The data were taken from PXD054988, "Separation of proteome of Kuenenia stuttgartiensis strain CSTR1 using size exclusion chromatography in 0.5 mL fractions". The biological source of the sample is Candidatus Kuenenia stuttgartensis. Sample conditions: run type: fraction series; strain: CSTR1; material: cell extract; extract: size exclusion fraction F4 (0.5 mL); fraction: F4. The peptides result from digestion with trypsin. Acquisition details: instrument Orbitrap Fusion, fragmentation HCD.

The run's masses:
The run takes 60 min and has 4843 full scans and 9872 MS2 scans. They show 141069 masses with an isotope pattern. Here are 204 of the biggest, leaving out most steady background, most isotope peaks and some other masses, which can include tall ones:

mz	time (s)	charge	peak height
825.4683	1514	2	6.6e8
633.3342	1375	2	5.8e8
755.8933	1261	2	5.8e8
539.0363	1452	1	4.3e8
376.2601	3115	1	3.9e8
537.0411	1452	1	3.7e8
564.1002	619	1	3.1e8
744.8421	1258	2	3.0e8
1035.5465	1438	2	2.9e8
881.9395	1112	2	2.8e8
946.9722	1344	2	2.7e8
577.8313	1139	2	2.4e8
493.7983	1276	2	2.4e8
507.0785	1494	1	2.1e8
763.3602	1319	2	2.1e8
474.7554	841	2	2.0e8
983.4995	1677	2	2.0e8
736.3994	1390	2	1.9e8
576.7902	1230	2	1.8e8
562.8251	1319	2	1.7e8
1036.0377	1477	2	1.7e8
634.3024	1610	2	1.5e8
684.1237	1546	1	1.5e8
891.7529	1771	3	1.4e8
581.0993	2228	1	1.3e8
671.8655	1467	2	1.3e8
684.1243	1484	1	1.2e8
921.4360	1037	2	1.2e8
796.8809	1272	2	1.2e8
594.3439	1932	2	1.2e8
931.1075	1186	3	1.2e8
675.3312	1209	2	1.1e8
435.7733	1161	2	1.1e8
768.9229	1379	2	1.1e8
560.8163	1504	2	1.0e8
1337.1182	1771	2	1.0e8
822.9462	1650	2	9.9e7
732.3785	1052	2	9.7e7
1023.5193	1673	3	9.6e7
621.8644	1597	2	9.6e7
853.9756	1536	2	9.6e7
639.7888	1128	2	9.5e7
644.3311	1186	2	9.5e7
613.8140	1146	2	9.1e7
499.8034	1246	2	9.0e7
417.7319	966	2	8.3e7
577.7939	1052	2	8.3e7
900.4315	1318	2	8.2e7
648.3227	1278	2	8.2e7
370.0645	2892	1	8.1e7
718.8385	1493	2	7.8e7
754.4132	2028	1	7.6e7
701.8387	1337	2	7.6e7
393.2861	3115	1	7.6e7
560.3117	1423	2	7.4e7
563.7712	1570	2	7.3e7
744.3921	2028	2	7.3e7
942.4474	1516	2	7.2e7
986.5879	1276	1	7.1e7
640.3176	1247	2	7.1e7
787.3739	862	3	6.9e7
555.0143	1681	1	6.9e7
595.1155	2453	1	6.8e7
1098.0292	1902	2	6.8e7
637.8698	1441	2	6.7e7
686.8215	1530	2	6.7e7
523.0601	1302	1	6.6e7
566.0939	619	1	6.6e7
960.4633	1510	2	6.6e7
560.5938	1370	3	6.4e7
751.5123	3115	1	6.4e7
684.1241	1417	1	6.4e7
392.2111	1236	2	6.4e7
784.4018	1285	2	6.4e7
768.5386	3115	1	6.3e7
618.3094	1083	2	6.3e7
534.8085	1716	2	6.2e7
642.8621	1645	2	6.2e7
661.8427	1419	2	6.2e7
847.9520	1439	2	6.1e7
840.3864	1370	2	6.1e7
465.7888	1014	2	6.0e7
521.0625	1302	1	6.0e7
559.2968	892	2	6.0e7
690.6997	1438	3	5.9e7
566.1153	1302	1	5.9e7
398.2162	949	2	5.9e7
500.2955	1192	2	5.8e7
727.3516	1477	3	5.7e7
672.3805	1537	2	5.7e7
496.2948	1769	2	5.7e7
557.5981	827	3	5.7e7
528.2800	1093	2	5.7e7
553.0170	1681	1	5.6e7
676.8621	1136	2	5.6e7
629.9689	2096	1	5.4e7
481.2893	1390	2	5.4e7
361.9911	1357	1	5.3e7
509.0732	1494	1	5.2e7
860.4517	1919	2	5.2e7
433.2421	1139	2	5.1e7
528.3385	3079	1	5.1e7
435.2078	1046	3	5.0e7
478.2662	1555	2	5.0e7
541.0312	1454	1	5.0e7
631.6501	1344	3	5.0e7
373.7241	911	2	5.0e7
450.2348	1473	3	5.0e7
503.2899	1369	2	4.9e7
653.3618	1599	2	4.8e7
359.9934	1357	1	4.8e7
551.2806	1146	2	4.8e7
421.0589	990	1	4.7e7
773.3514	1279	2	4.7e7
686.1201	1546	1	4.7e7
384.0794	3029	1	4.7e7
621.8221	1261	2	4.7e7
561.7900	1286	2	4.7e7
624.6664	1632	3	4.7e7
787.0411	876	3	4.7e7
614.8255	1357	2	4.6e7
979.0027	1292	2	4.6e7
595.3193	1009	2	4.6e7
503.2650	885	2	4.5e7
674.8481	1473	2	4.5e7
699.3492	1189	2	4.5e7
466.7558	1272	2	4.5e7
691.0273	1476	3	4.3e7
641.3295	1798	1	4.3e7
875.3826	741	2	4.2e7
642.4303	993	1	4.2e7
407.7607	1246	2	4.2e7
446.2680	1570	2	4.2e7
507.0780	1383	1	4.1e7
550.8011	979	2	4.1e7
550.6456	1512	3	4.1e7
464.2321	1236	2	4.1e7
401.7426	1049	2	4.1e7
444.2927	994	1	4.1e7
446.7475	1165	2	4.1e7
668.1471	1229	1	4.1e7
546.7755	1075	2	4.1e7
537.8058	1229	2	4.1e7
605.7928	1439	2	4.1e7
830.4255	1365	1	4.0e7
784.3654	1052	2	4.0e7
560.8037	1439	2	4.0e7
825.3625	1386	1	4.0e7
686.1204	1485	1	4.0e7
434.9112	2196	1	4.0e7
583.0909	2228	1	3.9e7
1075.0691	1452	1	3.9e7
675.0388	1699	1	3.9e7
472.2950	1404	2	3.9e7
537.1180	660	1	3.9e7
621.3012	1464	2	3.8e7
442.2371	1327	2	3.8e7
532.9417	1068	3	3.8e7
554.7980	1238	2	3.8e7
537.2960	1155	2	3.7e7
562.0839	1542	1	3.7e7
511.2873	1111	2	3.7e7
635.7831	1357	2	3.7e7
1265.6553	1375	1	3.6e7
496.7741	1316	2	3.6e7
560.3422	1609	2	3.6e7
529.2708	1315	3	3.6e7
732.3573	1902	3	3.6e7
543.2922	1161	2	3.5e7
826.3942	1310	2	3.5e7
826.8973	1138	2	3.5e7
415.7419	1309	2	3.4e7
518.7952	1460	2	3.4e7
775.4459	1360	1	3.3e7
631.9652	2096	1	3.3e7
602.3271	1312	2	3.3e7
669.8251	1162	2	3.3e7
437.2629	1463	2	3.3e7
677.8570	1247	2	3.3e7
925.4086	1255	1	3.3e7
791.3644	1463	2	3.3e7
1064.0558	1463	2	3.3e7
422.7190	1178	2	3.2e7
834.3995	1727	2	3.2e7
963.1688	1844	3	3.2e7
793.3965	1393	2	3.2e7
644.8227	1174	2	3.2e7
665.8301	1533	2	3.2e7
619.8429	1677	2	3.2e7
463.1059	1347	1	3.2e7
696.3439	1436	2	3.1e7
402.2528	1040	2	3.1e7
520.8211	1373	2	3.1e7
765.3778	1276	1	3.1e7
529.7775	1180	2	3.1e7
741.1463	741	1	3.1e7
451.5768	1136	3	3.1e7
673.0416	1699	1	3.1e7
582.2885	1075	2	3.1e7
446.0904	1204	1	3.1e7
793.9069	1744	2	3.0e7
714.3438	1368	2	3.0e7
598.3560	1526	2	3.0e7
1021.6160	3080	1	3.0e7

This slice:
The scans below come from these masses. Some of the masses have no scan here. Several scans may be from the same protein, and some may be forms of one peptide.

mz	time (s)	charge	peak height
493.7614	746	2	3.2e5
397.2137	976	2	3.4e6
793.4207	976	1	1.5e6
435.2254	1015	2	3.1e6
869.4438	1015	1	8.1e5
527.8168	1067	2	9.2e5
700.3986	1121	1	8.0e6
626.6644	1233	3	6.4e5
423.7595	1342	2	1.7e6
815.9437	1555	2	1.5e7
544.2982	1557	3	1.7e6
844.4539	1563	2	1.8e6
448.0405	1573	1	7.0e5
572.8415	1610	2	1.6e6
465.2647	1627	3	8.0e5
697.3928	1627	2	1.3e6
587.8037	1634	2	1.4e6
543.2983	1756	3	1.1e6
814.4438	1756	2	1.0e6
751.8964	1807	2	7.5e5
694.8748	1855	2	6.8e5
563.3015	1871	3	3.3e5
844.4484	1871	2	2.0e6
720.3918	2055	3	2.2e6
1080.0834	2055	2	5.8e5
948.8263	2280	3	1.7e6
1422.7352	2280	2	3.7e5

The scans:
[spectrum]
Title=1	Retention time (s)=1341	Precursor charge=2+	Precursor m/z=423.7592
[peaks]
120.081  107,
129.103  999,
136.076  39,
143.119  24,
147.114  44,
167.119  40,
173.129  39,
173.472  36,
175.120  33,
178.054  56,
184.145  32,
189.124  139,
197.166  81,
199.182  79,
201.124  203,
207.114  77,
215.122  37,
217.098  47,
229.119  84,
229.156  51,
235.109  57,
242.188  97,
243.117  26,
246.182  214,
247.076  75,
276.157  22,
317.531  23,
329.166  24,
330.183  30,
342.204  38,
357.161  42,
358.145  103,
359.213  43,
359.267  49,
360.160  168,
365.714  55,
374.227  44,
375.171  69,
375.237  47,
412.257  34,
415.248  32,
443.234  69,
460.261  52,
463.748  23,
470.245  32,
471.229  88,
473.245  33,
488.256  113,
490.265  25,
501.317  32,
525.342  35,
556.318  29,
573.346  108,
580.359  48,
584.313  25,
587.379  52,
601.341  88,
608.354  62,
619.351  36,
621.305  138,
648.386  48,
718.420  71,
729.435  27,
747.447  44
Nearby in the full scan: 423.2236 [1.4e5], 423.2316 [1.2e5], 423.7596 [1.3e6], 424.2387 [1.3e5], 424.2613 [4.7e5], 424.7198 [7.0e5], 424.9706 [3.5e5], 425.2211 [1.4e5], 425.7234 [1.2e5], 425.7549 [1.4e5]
Sequence: KMDILKV
Chance of being right: 99%
From: DNA-directed RNA polymerase subunit beta (rpoB, Q1Q128, Kuenenia stuttgartiensis)
Peak labels: 246.182 = y2; 360.160 = int(MDI); 488.256 = b4; 573.346 = a5; 358.145 = b3-NH3; 471.229 = b4-NH3; 601.341 = b5; 718.420 = y6; 375.171 = b3; 460.261 = a4; 587.379 = y5; 229.156 = y2-NH3; 359.267 = y3; 357.161 = b3-H2O; 342.204 = int(DIL); 473.245 = int(MDIL); 415.248 = prec-NH3^2; 470.245 = b4-H2O; 729.435 = b6; 243.117 = b2-NH3; 584.313 = b5-NH3

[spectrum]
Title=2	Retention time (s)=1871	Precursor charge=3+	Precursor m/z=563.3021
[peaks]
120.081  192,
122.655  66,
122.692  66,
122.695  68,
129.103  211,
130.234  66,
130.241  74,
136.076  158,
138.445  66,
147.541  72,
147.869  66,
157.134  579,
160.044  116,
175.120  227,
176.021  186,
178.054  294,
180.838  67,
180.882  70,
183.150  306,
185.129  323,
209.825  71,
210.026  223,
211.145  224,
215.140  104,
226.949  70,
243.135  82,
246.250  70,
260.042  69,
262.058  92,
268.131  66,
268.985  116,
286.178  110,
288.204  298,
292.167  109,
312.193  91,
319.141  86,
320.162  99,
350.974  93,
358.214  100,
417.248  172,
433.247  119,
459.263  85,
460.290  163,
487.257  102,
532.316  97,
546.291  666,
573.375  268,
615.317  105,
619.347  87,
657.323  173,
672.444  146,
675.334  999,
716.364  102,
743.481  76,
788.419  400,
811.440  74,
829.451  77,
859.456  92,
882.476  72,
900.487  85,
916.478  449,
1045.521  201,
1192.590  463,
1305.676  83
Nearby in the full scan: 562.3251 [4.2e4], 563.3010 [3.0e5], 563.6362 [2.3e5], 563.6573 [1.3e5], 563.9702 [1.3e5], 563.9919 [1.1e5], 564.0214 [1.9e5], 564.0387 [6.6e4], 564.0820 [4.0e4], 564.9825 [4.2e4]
Sequence: AITPIFEGALEEEIR
Chance of being right: 99%
From: DNA-directed RNA polymerase subunit beta (rpoB, Q1Q128, Kuenenia stuttgartiensis)
Peak labels: 675.334 = y5; 546.291 = y4; 157.134 = a2; 1192.590 = y10; 916.478 = y8; 788.419 = y6; 185.129 = b2; 183.150 = int(PI-CO); 288.204 = y2; 175.120 = y1; 211.145 = int(PI); 1045.521 = y9; 120.081 = F immonium; 657.323 = y5-H2O; 417.248 = y3; 286.178 = b3; 615.317 = int(PIFEGA); 215.140 = int(IT); 487.257 = int(PIFE); 358.214 = int(PIF); 859.456 = y7; 312.193 = int(ITP); 459.263 = int(TPIF); 900.487 = b9; 1305.676 = y11; 243.135 = int(LE); 829.451 = b8; 811.440 = b8-H2O; 882.476 = b9-H2O

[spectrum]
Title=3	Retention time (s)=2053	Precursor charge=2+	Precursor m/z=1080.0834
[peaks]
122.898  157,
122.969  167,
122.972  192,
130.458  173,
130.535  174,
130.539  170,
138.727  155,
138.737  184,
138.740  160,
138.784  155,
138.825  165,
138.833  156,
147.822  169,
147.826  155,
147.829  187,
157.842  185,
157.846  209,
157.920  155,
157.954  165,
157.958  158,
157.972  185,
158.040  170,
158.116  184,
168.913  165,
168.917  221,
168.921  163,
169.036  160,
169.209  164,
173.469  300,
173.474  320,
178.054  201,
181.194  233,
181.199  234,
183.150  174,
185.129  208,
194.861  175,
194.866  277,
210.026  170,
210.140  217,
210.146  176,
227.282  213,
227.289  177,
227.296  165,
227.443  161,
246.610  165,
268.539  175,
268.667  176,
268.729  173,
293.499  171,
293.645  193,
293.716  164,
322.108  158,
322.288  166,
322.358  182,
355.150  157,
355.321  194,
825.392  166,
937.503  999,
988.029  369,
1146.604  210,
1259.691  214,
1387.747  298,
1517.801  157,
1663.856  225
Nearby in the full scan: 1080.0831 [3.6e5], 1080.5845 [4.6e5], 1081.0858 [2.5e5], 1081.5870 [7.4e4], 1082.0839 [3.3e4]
Relative to scan 2, this peptide measures about 471.27 Da heavier. The peaks in common include scan 2's b2. Shifted by that mass: scan 2's y5 to 1146.604 (y9 here), y6 to 1259.691 (y10 here), y8 to 1387.747 (y12 here), y10 to 1663.856 (y14 here).
Sequence: AITPIFEGALEEEIRETLK
Chance of being right: 90%
From: DNA-directed RNA polymerase subunit beta (rpoB, Q1Q128, Kuenenia stuttgartiensis)
Peak labels: 937.503 = y16^2; 988.029 = y17^2; 1387.747 = y12; 1663.856 = y14; 1259.691 = y10; 1146.604 = y9; 185.129 = b2

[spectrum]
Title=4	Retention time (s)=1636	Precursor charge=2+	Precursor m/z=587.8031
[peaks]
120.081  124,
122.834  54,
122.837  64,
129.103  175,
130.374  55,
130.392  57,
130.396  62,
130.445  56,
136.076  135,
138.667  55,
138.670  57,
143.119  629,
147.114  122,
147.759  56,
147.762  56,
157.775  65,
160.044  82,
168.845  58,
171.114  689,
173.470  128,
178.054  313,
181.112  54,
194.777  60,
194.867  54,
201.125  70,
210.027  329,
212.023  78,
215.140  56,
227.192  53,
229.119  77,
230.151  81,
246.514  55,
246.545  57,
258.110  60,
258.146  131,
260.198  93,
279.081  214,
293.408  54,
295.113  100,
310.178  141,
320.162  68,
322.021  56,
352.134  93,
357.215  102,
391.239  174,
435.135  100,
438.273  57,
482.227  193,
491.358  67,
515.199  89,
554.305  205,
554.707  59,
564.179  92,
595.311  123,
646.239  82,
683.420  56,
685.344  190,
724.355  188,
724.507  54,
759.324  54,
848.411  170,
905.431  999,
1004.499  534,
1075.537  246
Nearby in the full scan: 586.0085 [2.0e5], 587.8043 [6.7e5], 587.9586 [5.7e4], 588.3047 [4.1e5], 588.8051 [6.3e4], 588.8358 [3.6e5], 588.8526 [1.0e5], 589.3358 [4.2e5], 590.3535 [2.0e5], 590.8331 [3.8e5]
Sequence: VAVGYMYMLK
Chance of being right: 99%
From: DNA-directed RNA polymerase subunit beta (rpoB, Q1Q128, Kuenenia stuttgartiensis)
Peak labels: 905.431 = y7; 171.114 = b2; 143.119 = a2; 1004.499 = y8; 1075.537 = y9; 554.305 = y4; 685.344 = y5; 129.103 = y1-H2O; 391.239 = y3; 848.411 = y6; 136.076 = Y immonium; 147.114 = y1; 295.113 = int(YM); 352.134 = int(GYM); 260.198 = y2; 515.199 = int(GYMY); 320.162 = int(VGY)

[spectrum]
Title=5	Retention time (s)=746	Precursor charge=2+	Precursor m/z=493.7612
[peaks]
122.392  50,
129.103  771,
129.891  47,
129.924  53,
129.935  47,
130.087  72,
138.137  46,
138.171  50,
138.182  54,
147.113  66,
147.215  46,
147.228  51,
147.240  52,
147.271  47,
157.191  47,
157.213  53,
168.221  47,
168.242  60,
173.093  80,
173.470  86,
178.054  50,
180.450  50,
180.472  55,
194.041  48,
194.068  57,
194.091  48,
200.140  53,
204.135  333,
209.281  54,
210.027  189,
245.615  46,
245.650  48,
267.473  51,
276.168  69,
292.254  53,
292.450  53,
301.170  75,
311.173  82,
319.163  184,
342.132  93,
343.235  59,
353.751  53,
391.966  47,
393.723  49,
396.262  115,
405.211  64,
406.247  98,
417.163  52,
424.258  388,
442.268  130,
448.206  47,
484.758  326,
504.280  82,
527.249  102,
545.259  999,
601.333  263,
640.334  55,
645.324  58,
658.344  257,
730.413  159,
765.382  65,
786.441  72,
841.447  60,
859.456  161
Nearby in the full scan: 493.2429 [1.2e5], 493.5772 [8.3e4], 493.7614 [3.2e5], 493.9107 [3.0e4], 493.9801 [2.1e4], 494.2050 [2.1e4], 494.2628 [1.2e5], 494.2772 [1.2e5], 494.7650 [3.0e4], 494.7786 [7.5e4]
Sequence: EAKLPEDGK
Chance of being right: 99%
From: DNA-directed RNA polymerase subunit beta (rpoB, Q1Q128, Kuenenia stuttgartiensis)
Peak labels: 545.259 = y5; 129.103 = y1-H2O; 424.258 = b4-H2O; 204.135 = y2; 484.758 = prec-H2O^2; 658.344 = y6; 319.163 = y3; 442.268 = b4; 527.249 = y5-H2O; 342.132 = int(PED); 311.173 = b3-H2O; 173.093 = a2; 130.087 = y1-NH3; 786.441 = y7; 147.113 = y1; 765.382 = b7-H2O; 640.334 = y6-H2O; 200.140 = int(AK); 393.723 = y7^2; 448.206 = y4

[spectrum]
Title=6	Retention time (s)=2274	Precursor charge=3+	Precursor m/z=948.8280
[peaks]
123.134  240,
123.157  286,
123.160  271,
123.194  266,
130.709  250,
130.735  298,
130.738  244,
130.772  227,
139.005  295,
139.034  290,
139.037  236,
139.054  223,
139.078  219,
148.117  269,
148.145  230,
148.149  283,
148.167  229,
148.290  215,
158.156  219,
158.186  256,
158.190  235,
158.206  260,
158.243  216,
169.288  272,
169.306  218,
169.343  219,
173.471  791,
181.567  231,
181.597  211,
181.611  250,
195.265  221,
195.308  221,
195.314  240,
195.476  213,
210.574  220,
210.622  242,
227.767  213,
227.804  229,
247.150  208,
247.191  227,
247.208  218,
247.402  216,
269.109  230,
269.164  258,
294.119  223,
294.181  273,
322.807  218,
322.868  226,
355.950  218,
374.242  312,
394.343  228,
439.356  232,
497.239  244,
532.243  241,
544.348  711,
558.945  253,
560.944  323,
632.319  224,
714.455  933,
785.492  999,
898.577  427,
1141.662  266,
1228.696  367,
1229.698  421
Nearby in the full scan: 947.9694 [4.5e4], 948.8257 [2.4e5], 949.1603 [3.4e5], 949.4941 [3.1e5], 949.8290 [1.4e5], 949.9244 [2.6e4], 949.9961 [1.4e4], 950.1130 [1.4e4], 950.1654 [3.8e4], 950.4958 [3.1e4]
Sequence: GENTLEAGTPASFEVLSNEIAGLGLNLK
Chance of being right: 90%
From: DNA-directed RNA polymerase subunit beta (rpoB, Q1Q128, Kuenenia stuttgartiensis)
Peak labels: 785.492 = y8; 714.455 = y7; 544.348 = y5; 898.577 = y9; 1229.698 = y12 M+1; 1228.696 = y12; 374.242 = y3; 1141.662 = y11; 497.239 = b5-H2O; 532.243 = int(PASFE)

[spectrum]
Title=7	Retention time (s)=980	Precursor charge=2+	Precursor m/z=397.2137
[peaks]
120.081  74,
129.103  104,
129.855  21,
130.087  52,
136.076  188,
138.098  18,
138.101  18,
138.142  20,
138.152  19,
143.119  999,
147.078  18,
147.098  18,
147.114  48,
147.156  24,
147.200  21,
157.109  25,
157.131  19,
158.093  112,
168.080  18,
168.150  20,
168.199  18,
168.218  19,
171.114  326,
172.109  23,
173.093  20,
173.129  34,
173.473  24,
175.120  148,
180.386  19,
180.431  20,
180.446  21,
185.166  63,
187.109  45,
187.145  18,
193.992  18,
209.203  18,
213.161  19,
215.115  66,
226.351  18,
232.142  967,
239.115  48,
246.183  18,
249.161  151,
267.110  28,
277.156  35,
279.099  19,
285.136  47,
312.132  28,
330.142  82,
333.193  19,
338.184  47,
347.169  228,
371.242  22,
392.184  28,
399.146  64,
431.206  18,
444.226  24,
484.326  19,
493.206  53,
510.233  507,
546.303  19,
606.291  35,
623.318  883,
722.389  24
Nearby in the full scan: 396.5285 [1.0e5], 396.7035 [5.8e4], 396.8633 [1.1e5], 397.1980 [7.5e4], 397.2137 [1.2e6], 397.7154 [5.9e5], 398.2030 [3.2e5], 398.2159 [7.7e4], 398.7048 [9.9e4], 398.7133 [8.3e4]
Sequence: AVLYDGR
Chance of being right: 99%
From: DNA-directed RNA polymerase subunit beta (rpoB, Q1Q128, Kuenenia stuttgartiensis)
Peak labels: 143.119 = a2; 232.142 = y2; 623.318 = y5; 510.233 = y4; 171.114 = b2; 347.169 = y3; 136.076 = Y immonium; 249.161 = int(LY-CO); 175.120 = y1; 158.093 = y1-NH3; 330.142 = y3-NH3; 215.115 = y2-NH3; 185.166 = int(VL-CO); 493.206 = y4-NH3; 277.156 = int(LY); 606.291 = y5-NH3; 392.184 = int(LYD); 157.109 = y1-H2O; 722.389 = y6; 279.099 = int(YD); 213.161 = int(VL)

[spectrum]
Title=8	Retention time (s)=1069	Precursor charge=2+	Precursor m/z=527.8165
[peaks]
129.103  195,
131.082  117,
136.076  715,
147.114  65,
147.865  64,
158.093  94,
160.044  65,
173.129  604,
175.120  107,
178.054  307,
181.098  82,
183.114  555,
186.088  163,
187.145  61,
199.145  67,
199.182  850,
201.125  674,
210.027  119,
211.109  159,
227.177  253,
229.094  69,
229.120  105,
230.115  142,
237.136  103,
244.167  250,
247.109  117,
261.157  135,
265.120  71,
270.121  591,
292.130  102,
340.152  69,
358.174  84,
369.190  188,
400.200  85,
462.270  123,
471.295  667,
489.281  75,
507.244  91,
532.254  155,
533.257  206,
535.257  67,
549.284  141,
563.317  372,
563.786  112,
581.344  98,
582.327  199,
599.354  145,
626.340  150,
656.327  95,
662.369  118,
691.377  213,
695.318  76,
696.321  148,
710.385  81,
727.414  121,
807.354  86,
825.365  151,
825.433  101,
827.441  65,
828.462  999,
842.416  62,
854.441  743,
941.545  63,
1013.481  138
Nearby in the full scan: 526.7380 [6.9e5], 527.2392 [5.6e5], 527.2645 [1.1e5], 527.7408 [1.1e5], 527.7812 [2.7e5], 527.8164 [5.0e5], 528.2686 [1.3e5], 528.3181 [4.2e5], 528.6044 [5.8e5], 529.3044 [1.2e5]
Sequence: LITQQPLGGK
Chance of being right: 99%
From: DNA-directed RNA polymerase subunit beta (rpoB, Q1Q128, Kuenenia stuttgartiensis)
Peak labels: 828.462 = y8; 199.182 = a2; 471.295 = y5; 227.177 = b2; 582.327 = y6-NH3; 129.103 = y1-H2O; 599.354 = y6; 261.157 = y3; 462.270 = y9-H2O^2; 727.414 = y7; 358.174 = int(TQQ); 710.385 = y7-NH3; 147.114 = y1; 941.545 = y9

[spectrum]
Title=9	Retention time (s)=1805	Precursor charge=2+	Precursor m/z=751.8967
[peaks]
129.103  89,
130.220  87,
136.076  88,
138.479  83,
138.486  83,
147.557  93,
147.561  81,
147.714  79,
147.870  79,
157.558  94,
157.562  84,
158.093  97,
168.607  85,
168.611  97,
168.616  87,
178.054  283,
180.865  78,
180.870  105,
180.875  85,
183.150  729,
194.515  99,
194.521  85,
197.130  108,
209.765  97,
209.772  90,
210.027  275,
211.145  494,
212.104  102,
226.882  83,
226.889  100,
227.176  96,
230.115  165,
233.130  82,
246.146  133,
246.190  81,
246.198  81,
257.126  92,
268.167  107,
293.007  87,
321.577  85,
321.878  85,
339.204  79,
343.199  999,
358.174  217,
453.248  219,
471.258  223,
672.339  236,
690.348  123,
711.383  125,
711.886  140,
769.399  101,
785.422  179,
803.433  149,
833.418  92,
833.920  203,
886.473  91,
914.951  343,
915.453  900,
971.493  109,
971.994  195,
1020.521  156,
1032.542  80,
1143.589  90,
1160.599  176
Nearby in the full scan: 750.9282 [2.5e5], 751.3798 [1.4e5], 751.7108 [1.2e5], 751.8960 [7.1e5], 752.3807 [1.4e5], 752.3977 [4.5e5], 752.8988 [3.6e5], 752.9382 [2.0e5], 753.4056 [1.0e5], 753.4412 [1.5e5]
Sequence: ATGPYSLITQQPLGG
Chance of being right: 90%
From: DNA-directed RNA polymerase subunit beta (rpoB, Q1Q128, Kuenenia stuttgartiensis)
Peak labels: 343.199 = y4; 672.339 = b7-H2O; 471.258 = y5; 358.174 = int(TQQ); 785.422 = b8-H2O; 1160.599 = b11; 230.115 = b3; 803.433 = b8; 246.146 = y3; 690.348 = b7; 268.167 = int(PLG); 212.104 = b3-H2O; 886.473 = b9-H2O; 136.076 = Y immonium; 1032.542 = b10; 339.204 = int(QPL)

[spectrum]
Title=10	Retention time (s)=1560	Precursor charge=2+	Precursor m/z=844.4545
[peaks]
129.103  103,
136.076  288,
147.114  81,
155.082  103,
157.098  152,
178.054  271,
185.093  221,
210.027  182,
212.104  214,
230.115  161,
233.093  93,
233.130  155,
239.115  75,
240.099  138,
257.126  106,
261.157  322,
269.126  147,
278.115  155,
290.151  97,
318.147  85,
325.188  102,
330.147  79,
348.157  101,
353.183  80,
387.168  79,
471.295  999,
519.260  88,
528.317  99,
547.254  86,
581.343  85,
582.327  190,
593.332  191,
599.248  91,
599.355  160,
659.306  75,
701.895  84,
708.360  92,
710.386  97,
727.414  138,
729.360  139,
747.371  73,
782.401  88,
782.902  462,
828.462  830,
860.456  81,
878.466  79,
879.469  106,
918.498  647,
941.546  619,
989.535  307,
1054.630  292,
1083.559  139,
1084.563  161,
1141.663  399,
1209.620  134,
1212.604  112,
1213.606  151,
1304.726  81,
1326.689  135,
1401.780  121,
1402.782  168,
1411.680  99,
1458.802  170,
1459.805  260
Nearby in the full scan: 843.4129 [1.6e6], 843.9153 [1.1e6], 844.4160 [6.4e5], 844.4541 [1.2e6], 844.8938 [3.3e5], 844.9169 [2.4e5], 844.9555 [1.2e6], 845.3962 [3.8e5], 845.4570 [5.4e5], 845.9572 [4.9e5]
Relative to scan 8, this peptide measures about 633.28 Da heavier. Recurring here: that scan's y1, y3, y5, y6, y7, y8 and y9. Shifted by that mass: that scan's b2 to 860.456 (b8 here).
Sequence: [+57.0215]-ATGPYSLITQQPLGGK
Chance of being right: 60%
From: DNA-directed RNA polymerase subunit beta (rpoB, Q1Q128, Kuenenia stuttgartiensis), if the peptide is right
Peak labels: 471.295 = y5; 828.462 = y8; 941.546 = y9; 1141.663 = y11; 261.157 = y3; 1054.630 = y10; 136.076 = Y immonium; 1459.805 = y14 M+1; 212.104 = b2-H2O; 582.327 = y6-NH3; 1458.802 = y14; 1402.782 = y13 M+1; 230.115 = b2; 599.355 = y6; 269.126 = b3-H2O; 729.360 = b7-H2O; 727.414 = y7; 1401.780 = y13; 257.126 = int(QQ); 155.082 = int(GP); 129.103 = y1-H2O; 325.188 = int(PLGG); 348.157 = int(PYS); 710.386 = y7-NH3; 519.260 = a5; 547.254 = b5; 318.147 = int(GPY); 147.114 = y1; 1304.726 = y12; 860.456 = b8; 330.147 = int(PYS-H2O); 747.371 = b7

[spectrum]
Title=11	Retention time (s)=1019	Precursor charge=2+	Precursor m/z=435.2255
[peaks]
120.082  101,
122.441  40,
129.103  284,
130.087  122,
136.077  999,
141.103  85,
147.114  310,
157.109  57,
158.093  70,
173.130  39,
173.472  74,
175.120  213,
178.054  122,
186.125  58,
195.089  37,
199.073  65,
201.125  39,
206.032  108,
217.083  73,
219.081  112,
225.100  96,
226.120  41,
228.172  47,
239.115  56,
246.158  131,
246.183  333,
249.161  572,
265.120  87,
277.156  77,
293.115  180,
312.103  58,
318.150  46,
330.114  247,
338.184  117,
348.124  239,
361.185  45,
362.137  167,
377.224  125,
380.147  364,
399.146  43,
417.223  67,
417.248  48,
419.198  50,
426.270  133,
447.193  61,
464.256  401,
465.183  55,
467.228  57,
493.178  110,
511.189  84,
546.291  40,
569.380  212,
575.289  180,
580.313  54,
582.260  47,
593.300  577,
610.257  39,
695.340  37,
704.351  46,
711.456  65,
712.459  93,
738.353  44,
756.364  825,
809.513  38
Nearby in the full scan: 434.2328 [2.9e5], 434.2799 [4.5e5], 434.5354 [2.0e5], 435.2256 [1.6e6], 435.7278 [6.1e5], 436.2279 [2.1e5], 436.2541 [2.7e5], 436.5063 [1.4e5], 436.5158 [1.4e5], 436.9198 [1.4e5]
Sequence: IYESMVK
Chance of being right: 99%
From: DNA-directed RNA polymerase subunit beta (rpoB, Q1Q128, Kuenenia stuttgartiensis)
Peak labels: 136.077 = Y immonium; 756.364 = y6; 593.300 = y5; 249.161 = a2; 464.256 = y4; 380.147 = int(YES); 246.183 = y2; 147.114 = y1; 129.103 = y1-H2O; 330.114 = int(ESM-H2O); 348.124 = int(ESM); 293.115 = int(YE); 575.289 = y5-H2O; 362.137 = int(YES-H2O); 377.224 = y3; 130.087 = y1-NH3; 219.081 = int(SM); 265.120 = int(YE-CO); 511.189 = int(YESM); 277.156 = b2; 217.083 = int(ES); 199.073 = int(ES-H2O); 447.193 = int(ESMV); 228.172 = y2-H2O; 318.150 = int(SMV); 738.353 = y6-H2O

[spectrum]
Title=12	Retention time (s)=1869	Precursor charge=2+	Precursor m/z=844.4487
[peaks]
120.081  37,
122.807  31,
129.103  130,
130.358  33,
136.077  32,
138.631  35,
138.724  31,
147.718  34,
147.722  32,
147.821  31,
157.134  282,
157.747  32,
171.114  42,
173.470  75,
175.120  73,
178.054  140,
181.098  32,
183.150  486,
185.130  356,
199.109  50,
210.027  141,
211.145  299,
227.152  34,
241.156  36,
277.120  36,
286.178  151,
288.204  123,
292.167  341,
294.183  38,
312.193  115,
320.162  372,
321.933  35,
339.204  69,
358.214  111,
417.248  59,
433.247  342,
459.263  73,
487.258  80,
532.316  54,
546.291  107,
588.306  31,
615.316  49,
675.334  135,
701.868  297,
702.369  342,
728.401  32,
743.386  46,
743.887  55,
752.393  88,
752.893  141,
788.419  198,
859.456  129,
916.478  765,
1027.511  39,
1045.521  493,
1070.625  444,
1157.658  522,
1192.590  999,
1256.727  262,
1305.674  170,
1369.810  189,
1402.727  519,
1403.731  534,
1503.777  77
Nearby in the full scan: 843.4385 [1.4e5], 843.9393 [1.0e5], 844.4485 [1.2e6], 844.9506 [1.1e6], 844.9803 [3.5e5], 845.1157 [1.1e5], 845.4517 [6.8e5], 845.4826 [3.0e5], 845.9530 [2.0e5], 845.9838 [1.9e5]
Same neutral mass as scan 2, in a different charge state and at about the same time. The peaks in common include that scan's y4, y5, y6, y7, y8, y9, y10 and y11.
Sequence: AITPIFEGALEEEIR
Chance of being right: 99%
From: DNA-directed RNA polymerase subunit beta (rpoB, Q1Q128, Kuenenia stuttgartiensis)
Peak labels: 1192.590 = y10; 916.478 = y8; 1403.731 = y12 M+1; 1402.727 = y12; 1045.521 = y9; 183.150 = int(PI-CO); 185.130 = b2; 702.369 = y12^2 M+1; 211.145 = int(PI); 701.868 = y12^2; 157.134 = a2; 788.419 = y6; 1305.674 = y11; 286.178 = b3; 752.893 = y13^2 M+1; 675.334 = y5; 859.456 = y7; 288.204 = y2; 312.193 = int(ITP); 358.214 = int(PIF); 546.291 = y4; 752.393 = y13^2; 487.258 = int(PIFE); 1503.777 = y13; 175.120 = y1; 459.263 = int(TPIF); 417.248 = y3; 743.887 = y13-H2O^2 M+1; 199.109 = int(TP); 615.316 = int(PIFEGA); 743.386 = y13-H2O^2; 171.114 = int(TP-CO); 1027.511 = y9-H2O; 294.183 = int(ITP-H2O); 120.081 = F immonium; 277.120 = int(FE); 181.098 = int(TP-H2O)

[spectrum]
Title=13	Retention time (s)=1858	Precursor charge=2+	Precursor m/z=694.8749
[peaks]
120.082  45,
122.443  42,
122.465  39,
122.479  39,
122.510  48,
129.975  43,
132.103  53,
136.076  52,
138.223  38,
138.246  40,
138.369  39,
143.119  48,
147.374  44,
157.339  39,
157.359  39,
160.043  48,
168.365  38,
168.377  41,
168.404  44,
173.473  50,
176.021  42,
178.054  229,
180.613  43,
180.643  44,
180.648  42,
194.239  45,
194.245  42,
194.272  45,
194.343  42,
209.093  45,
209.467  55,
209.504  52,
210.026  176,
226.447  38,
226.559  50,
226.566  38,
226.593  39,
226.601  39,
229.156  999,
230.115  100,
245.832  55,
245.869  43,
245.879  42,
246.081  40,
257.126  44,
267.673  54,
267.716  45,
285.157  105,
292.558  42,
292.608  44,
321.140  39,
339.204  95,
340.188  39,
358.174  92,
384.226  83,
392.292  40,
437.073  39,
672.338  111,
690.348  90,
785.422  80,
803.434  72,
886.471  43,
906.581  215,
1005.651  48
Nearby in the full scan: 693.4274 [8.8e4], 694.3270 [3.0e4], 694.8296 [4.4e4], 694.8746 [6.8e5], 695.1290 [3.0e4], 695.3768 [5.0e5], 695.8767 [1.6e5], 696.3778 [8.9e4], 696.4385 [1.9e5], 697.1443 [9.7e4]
Against scan 9, this peptide measures about 114.04 Da lighter. Recurring here: that scan's b3, b7 and b8. Moved by the same mass: scan 9's y3 to 132.103 (y1 here), y4 to 229.156 (y2 here).
Sequence: ATGPYSLITQQPL
Chance of being right: 85%
From: DNA-directed RNA polymerase subunit beta (rpoB, Q1Q128, Kuenenia stuttgartiensis)
Peak labels: 229.156 = y2; 672.338 = b7-H2O; 230.115 = b3; 339.204 = y3-H2O; 358.174 = int(TQQ); 690.348 = b7; 785.422 = b8-H2O; 803.434 = b8; 132.103 = y1; 136.076 = Y immonium; 886.471 = b9-H2O; 340.188 = y3-NH3

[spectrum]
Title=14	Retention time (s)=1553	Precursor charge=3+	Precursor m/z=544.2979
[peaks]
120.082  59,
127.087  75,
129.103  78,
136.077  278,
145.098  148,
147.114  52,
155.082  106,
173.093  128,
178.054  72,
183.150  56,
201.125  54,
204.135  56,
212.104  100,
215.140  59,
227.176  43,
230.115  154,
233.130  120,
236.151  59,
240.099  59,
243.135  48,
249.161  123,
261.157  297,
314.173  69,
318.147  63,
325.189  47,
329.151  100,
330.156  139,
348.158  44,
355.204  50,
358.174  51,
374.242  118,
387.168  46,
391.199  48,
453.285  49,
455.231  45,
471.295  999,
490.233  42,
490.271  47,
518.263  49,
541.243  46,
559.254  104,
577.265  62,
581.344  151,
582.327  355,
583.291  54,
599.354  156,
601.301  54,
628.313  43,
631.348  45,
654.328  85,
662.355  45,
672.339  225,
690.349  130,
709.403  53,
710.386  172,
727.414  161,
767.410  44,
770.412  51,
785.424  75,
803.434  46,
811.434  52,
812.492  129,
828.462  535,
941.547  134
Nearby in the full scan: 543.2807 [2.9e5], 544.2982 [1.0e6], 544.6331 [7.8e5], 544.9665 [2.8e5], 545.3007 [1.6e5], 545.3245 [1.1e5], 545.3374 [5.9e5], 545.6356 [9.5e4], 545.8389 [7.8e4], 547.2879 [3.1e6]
Against scan 9, this peptide measures about 128.09 Da heavier. Shared peaks include that scan's b3, b7 and b8. Moved by the same mass: that scan's y3 to 374.242 (y4 here), y4 to 471.295 (y5 here), y5 to 599.354 (y6 here).
Sequence: ATGPYSLITQQPLGGK
Chance of being right: 99%
From: DNA-directed RNA polymerase subunit beta (rpoB, Q1Q128, Kuenenia stuttgartiensis)
Peak labels: 471.295 = y5; 828.462 = y8; 582.327 = y6-NH3; 261.157 = y3; 136.077 = Y immonium; 672.339 = b7-H2O; 710.386 = y7-NH3; 727.414 = y7; 599.354 = y6; 230.115 = b3; 145.098 = a2; 941.547 = y9; 690.349 = b7; 173.093 = b2; 374.242 = y4; 155.082 = b2-H2O; 559.254 = b6-H2O; 212.104 = b3-H2O; 129.103 = y1-H2O; 785.424 = b8-H2O; 318.147 = int(GPY); 577.265 = b6; 215.140 = int(IT); 236.151 = y5^2; 204.135 = y2; 201.125 = int(SL); 811.434 = y8-NH3; 147.114 = y1; 358.174 = int(TQQ); 325.189 = int(PLGG); 803.434 = b8; 455.231 = int(TQQP); 662.355 = a7; 348.158 = int(PYS); 227.176 = int(LI); 490.233 = b5

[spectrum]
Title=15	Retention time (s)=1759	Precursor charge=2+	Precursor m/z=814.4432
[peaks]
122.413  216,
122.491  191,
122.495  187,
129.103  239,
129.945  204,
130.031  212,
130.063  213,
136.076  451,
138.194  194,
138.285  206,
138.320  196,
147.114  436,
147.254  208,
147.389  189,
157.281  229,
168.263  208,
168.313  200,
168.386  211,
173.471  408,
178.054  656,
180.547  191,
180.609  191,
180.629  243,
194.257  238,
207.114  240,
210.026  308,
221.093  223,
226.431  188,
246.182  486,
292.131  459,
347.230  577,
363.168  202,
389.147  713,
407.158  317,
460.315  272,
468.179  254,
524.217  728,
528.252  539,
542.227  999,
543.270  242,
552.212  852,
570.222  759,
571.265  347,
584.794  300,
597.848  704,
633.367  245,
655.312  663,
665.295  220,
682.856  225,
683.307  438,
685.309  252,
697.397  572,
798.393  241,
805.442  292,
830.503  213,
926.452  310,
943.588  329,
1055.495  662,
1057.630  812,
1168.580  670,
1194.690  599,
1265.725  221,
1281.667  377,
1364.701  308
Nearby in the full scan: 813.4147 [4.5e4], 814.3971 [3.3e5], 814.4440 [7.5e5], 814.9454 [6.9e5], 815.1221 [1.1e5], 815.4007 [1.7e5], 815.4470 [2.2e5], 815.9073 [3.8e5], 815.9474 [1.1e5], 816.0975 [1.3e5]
Sequence: AYGAAHNLQELLTVK
Chance of being right: 99%
From: DNA-directed RNA polymerase subunit beta (rpoB, Q1Q128, Kuenenia stuttgartiensis)
Peak labels: 1057.630 = y9; 597.848 = y10^2; 1168.580 = b11; 1055.495 = b10; 1194.690 = y10; 347.230 = y3; 697.397 = y13^2; 528.252 = b10^2; 246.182 = y2; 292.131 = b3; 136.076 = Y immonium; 147.114 = y1; 1281.667 = b12; 571.265 = b6; 943.588 = y8; 926.452 = b9; 1364.701 = b13-H2O; 584.794 = b11^2; 805.442 = prec-H2O^2; 460.315 = y4; 685.309 = b7; 633.367 = y11^2; 543.270 = a6; 798.393 = b8; 207.114 = a2; 129.103 = y1-H2O; 682.856 = b13-H2O^2; 221.093 = int(YG); 1265.725 = y11; 830.503 = y7; 363.168 = b4

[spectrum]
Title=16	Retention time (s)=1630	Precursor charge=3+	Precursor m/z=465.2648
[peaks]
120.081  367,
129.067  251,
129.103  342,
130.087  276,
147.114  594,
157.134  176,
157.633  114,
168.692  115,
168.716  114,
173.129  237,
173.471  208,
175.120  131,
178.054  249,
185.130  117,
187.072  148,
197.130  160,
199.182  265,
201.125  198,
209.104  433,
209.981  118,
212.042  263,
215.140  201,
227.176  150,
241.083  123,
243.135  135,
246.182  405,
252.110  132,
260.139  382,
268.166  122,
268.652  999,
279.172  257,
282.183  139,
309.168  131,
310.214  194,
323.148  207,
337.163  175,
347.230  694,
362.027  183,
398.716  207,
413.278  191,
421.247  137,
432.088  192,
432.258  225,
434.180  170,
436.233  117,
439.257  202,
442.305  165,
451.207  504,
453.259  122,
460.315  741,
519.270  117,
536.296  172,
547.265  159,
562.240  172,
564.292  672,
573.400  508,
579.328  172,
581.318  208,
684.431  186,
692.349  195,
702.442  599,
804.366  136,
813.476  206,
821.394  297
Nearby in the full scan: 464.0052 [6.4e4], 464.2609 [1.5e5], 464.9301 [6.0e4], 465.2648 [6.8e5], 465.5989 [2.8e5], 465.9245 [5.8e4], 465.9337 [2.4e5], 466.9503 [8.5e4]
Against scan 15, this peptide measures about 234.10 Da lighter. The peaks in common include scan 15's y1, y2, y3 and y4. Moved by the same mass: scan 15's b4 to 129.067 (b2 here), b6 to 337.163 (b4 here), b7 to 451.207 (b5 here), b8 to 564.292 (b6 here), b9 to 692.349 (b7 here).
Sequence: GAAHNLQELLTVK
Chance of being right: 99%
From: DNA-directed RNA polymerase subunit beta (rpoB, Q1Q128, Kuenenia stuttgartiensis)
Peak labels: 460.315 = y4; 347.230 = y3; 564.292 = b6; 702.442 = y6; 147.114 = y1; 573.400 = y5; 451.207 = b5; 209.104 = int(AH); 246.182 = y2; 129.103 = y1-H2O; 821.394 = b8; 130.087 = y1-NH3; 199.182 = int(LL-CO); 129.067 = b2; 173.129 = int(TV-CO); 323.148 = int(AHN); 813.476 = y7-NH3; 215.140 = int(LT); 201.125 = int(TV); 692.349 = b7; 684.431 = y6-H2O; 337.163 = b4; 536.296 = a6; 434.180 = b5-NH3; 442.305 = y4-H2O; 197.130 = int(LT-H2O); 547.265 = b6-NH3; 227.176 = int(LL); 804.366 = b8-NH3; 243.135 = int(EL); 252.110 = int(HN); 309.168 = a4; 436.233 = int(AHNL)

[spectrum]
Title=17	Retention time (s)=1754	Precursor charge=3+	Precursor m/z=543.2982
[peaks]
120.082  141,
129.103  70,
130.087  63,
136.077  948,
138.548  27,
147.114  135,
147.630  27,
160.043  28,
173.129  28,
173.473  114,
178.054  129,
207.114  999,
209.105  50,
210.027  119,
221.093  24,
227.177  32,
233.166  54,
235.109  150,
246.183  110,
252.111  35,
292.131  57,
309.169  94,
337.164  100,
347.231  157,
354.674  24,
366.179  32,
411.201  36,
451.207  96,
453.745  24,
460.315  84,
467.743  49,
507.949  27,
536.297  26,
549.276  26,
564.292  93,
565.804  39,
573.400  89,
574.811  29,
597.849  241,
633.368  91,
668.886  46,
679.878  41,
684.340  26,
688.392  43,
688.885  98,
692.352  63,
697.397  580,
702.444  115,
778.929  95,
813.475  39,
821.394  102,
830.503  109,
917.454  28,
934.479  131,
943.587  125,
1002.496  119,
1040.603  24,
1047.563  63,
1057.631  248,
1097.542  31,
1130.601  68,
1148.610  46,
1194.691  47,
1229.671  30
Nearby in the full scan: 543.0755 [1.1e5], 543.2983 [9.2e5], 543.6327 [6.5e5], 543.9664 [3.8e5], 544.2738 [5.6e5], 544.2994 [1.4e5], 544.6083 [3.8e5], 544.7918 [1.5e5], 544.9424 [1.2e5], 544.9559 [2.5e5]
The same neutral mass as scan 15, in a different charge state and at about the same time. Shared peaks include that scan's y4, y7, y8, y9, y10, y10^2, y11^2 and y13^2.
Sequence: AYGAAHNLQELLTVK
Chance of being right: 99%
From: DNA-directed RNA polymerase subunit beta (rpoB, Q1Q128, Kuenenia stuttgartiensis)
Peak labels: 207.114 = a2; 136.077 = Y immonium; 697.397 = y13^2; 1057.631 = y9; 597.849 = y10^2; 347.231 = y3; 235.109 = b2; 147.114 = y1; 943.587 = y8; 702.444 = y6; 246.183 = y2; 830.503 = y7; 337.164 = int(GAAH); 688.885 = y13-NH3^2; 778.929 = y14^2; 633.368 = y11^2; 573.400 = y5; 460.315 = y4; 129.103 = y1-H2O; 130.087 = y1-NH3; 292.131 = b3; 209.105 = int(AH); 1194.691 = y10; 668.886 = y12^2; 688.392 = y13-H2O^2; 813.475 = y7-NH3; 252.111 = int(HN); 227.177 = int(LL); 221.093 = int(YG); 1040.603 = y9-NH3

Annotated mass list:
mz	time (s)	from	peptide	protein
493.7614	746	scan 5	EAKLPEDGK	rpoB
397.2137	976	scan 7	AVLYDGR	rpoB
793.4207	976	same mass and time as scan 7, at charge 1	AVLYDGR	rpoB
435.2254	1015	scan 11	IYESMVK	rpoB
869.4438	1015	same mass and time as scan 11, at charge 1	IYESMVK	rpoB
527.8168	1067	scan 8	LITQQPLGGK	rpoB
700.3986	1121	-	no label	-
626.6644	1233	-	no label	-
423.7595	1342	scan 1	KMDILKV	rpoB
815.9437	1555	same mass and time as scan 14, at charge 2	ATGPYSLITQQPLGGK	rpoB
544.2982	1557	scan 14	ATGPYSLITQQPLGGK	rpoB
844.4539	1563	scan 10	[+57.0215]-ATGPYSLITQQPLGGK (uncertain)	rpoB, if the peptide is right
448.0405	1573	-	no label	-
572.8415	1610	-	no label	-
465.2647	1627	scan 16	GAAHNLQELLTVK	rpoB
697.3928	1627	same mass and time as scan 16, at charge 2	GAAHNLQELLTVK	rpoB
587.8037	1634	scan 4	VAVGYMYMLK	rpoB
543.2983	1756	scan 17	AYGAAHNLQELLTVK	rpoB
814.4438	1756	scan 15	AYGAAHNLQELLTVK	rpoB
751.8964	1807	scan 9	ATGPYSLITQQPLGG	rpoB
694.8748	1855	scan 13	ATGPYSLITQQPL	rpoB
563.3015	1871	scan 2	AITPIFEGALEEEIR	rpoB
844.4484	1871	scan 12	AITPIFEGALEEEIR	rpoB
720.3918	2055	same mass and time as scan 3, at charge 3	AITPIFEGALEEEIRETLK	rpoB
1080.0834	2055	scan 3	AITPIFEGALEEEIRETLK	rpoB
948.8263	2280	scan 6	GENTLEAGTPASFEVLSNEIAGLGLNLK	rpoB
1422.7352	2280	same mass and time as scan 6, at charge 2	GENTLEAGTPASFEVLSNEIAGLGLNLK	rpoB

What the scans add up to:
- Scans 1, 2, 3, 4, 5, 6, 7, 8, 9, 11, 12, 13, 14, 15, 16 and 17: 14 peptides of DNA-directed RNA polymerase subunit beta (rpoB, Q1Q128, Kuenenia stuttgartiensis). These scans cover residues 1063-1097, 1106-1115, 1128-1143, 1161-1175, 1185-1219 and 1224-1230 of its 1230 residues. Scan 10 may belong here too.